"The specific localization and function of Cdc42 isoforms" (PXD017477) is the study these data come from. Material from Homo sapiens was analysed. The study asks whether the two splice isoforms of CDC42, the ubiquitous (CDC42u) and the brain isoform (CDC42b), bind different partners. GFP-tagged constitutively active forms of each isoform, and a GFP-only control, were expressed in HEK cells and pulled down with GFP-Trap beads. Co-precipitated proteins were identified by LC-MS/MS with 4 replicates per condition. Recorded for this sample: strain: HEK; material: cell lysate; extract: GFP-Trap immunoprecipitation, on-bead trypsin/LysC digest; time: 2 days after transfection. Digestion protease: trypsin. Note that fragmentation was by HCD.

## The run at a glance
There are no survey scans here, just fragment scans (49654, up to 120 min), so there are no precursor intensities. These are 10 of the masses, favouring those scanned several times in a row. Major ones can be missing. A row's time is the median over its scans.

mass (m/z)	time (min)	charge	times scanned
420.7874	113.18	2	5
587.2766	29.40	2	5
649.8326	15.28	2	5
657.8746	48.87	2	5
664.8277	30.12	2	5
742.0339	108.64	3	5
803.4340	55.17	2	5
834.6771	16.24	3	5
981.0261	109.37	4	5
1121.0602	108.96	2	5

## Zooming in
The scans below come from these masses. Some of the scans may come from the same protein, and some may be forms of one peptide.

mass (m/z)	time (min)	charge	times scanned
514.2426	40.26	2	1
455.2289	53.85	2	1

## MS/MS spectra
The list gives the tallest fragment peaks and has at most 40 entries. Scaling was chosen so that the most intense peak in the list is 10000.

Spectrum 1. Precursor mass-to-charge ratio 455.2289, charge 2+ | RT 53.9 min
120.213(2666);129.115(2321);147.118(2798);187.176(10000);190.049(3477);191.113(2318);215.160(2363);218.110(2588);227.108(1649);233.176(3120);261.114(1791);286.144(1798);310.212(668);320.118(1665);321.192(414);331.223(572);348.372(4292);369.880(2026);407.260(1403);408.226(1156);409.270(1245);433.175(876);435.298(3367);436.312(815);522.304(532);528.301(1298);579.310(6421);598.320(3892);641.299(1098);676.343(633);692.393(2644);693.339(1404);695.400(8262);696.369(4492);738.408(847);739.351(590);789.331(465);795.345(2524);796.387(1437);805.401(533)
ID: NCIGDFLK - highly likely, 90%
From: Cullin-associated NEDD8-dissociated protein 1 (CAND1, Q86VP6)
What each peak is: 147.118 [y1]; 407.260 [y3]; 522.304 [y4]; 579.310 [y5]; 692.393 [y6]

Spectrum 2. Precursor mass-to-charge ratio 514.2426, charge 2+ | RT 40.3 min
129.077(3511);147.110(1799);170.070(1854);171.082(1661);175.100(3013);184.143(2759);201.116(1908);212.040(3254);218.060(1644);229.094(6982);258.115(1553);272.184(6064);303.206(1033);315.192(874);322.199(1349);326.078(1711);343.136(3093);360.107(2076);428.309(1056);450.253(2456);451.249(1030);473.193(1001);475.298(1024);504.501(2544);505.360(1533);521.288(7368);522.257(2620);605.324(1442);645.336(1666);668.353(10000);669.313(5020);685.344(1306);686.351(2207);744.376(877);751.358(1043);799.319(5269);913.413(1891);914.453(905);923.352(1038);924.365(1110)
ID: NNMFAQFR - almost certain, 99%
From: Exocyst complex component 6B (EXOC6B, Q9Y2D4)
What each peak is: 322.199 [y2]; 450.253 [y3]; 521.288 [y4]; 668.353 [y5]; 913.413 [y7]; 229.094 [b2]; 451.249 [y3 isotope]

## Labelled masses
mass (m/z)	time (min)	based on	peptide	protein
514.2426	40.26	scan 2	NNMFAQFR	EXOC6B
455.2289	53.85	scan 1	NCIGDFLK	CAND1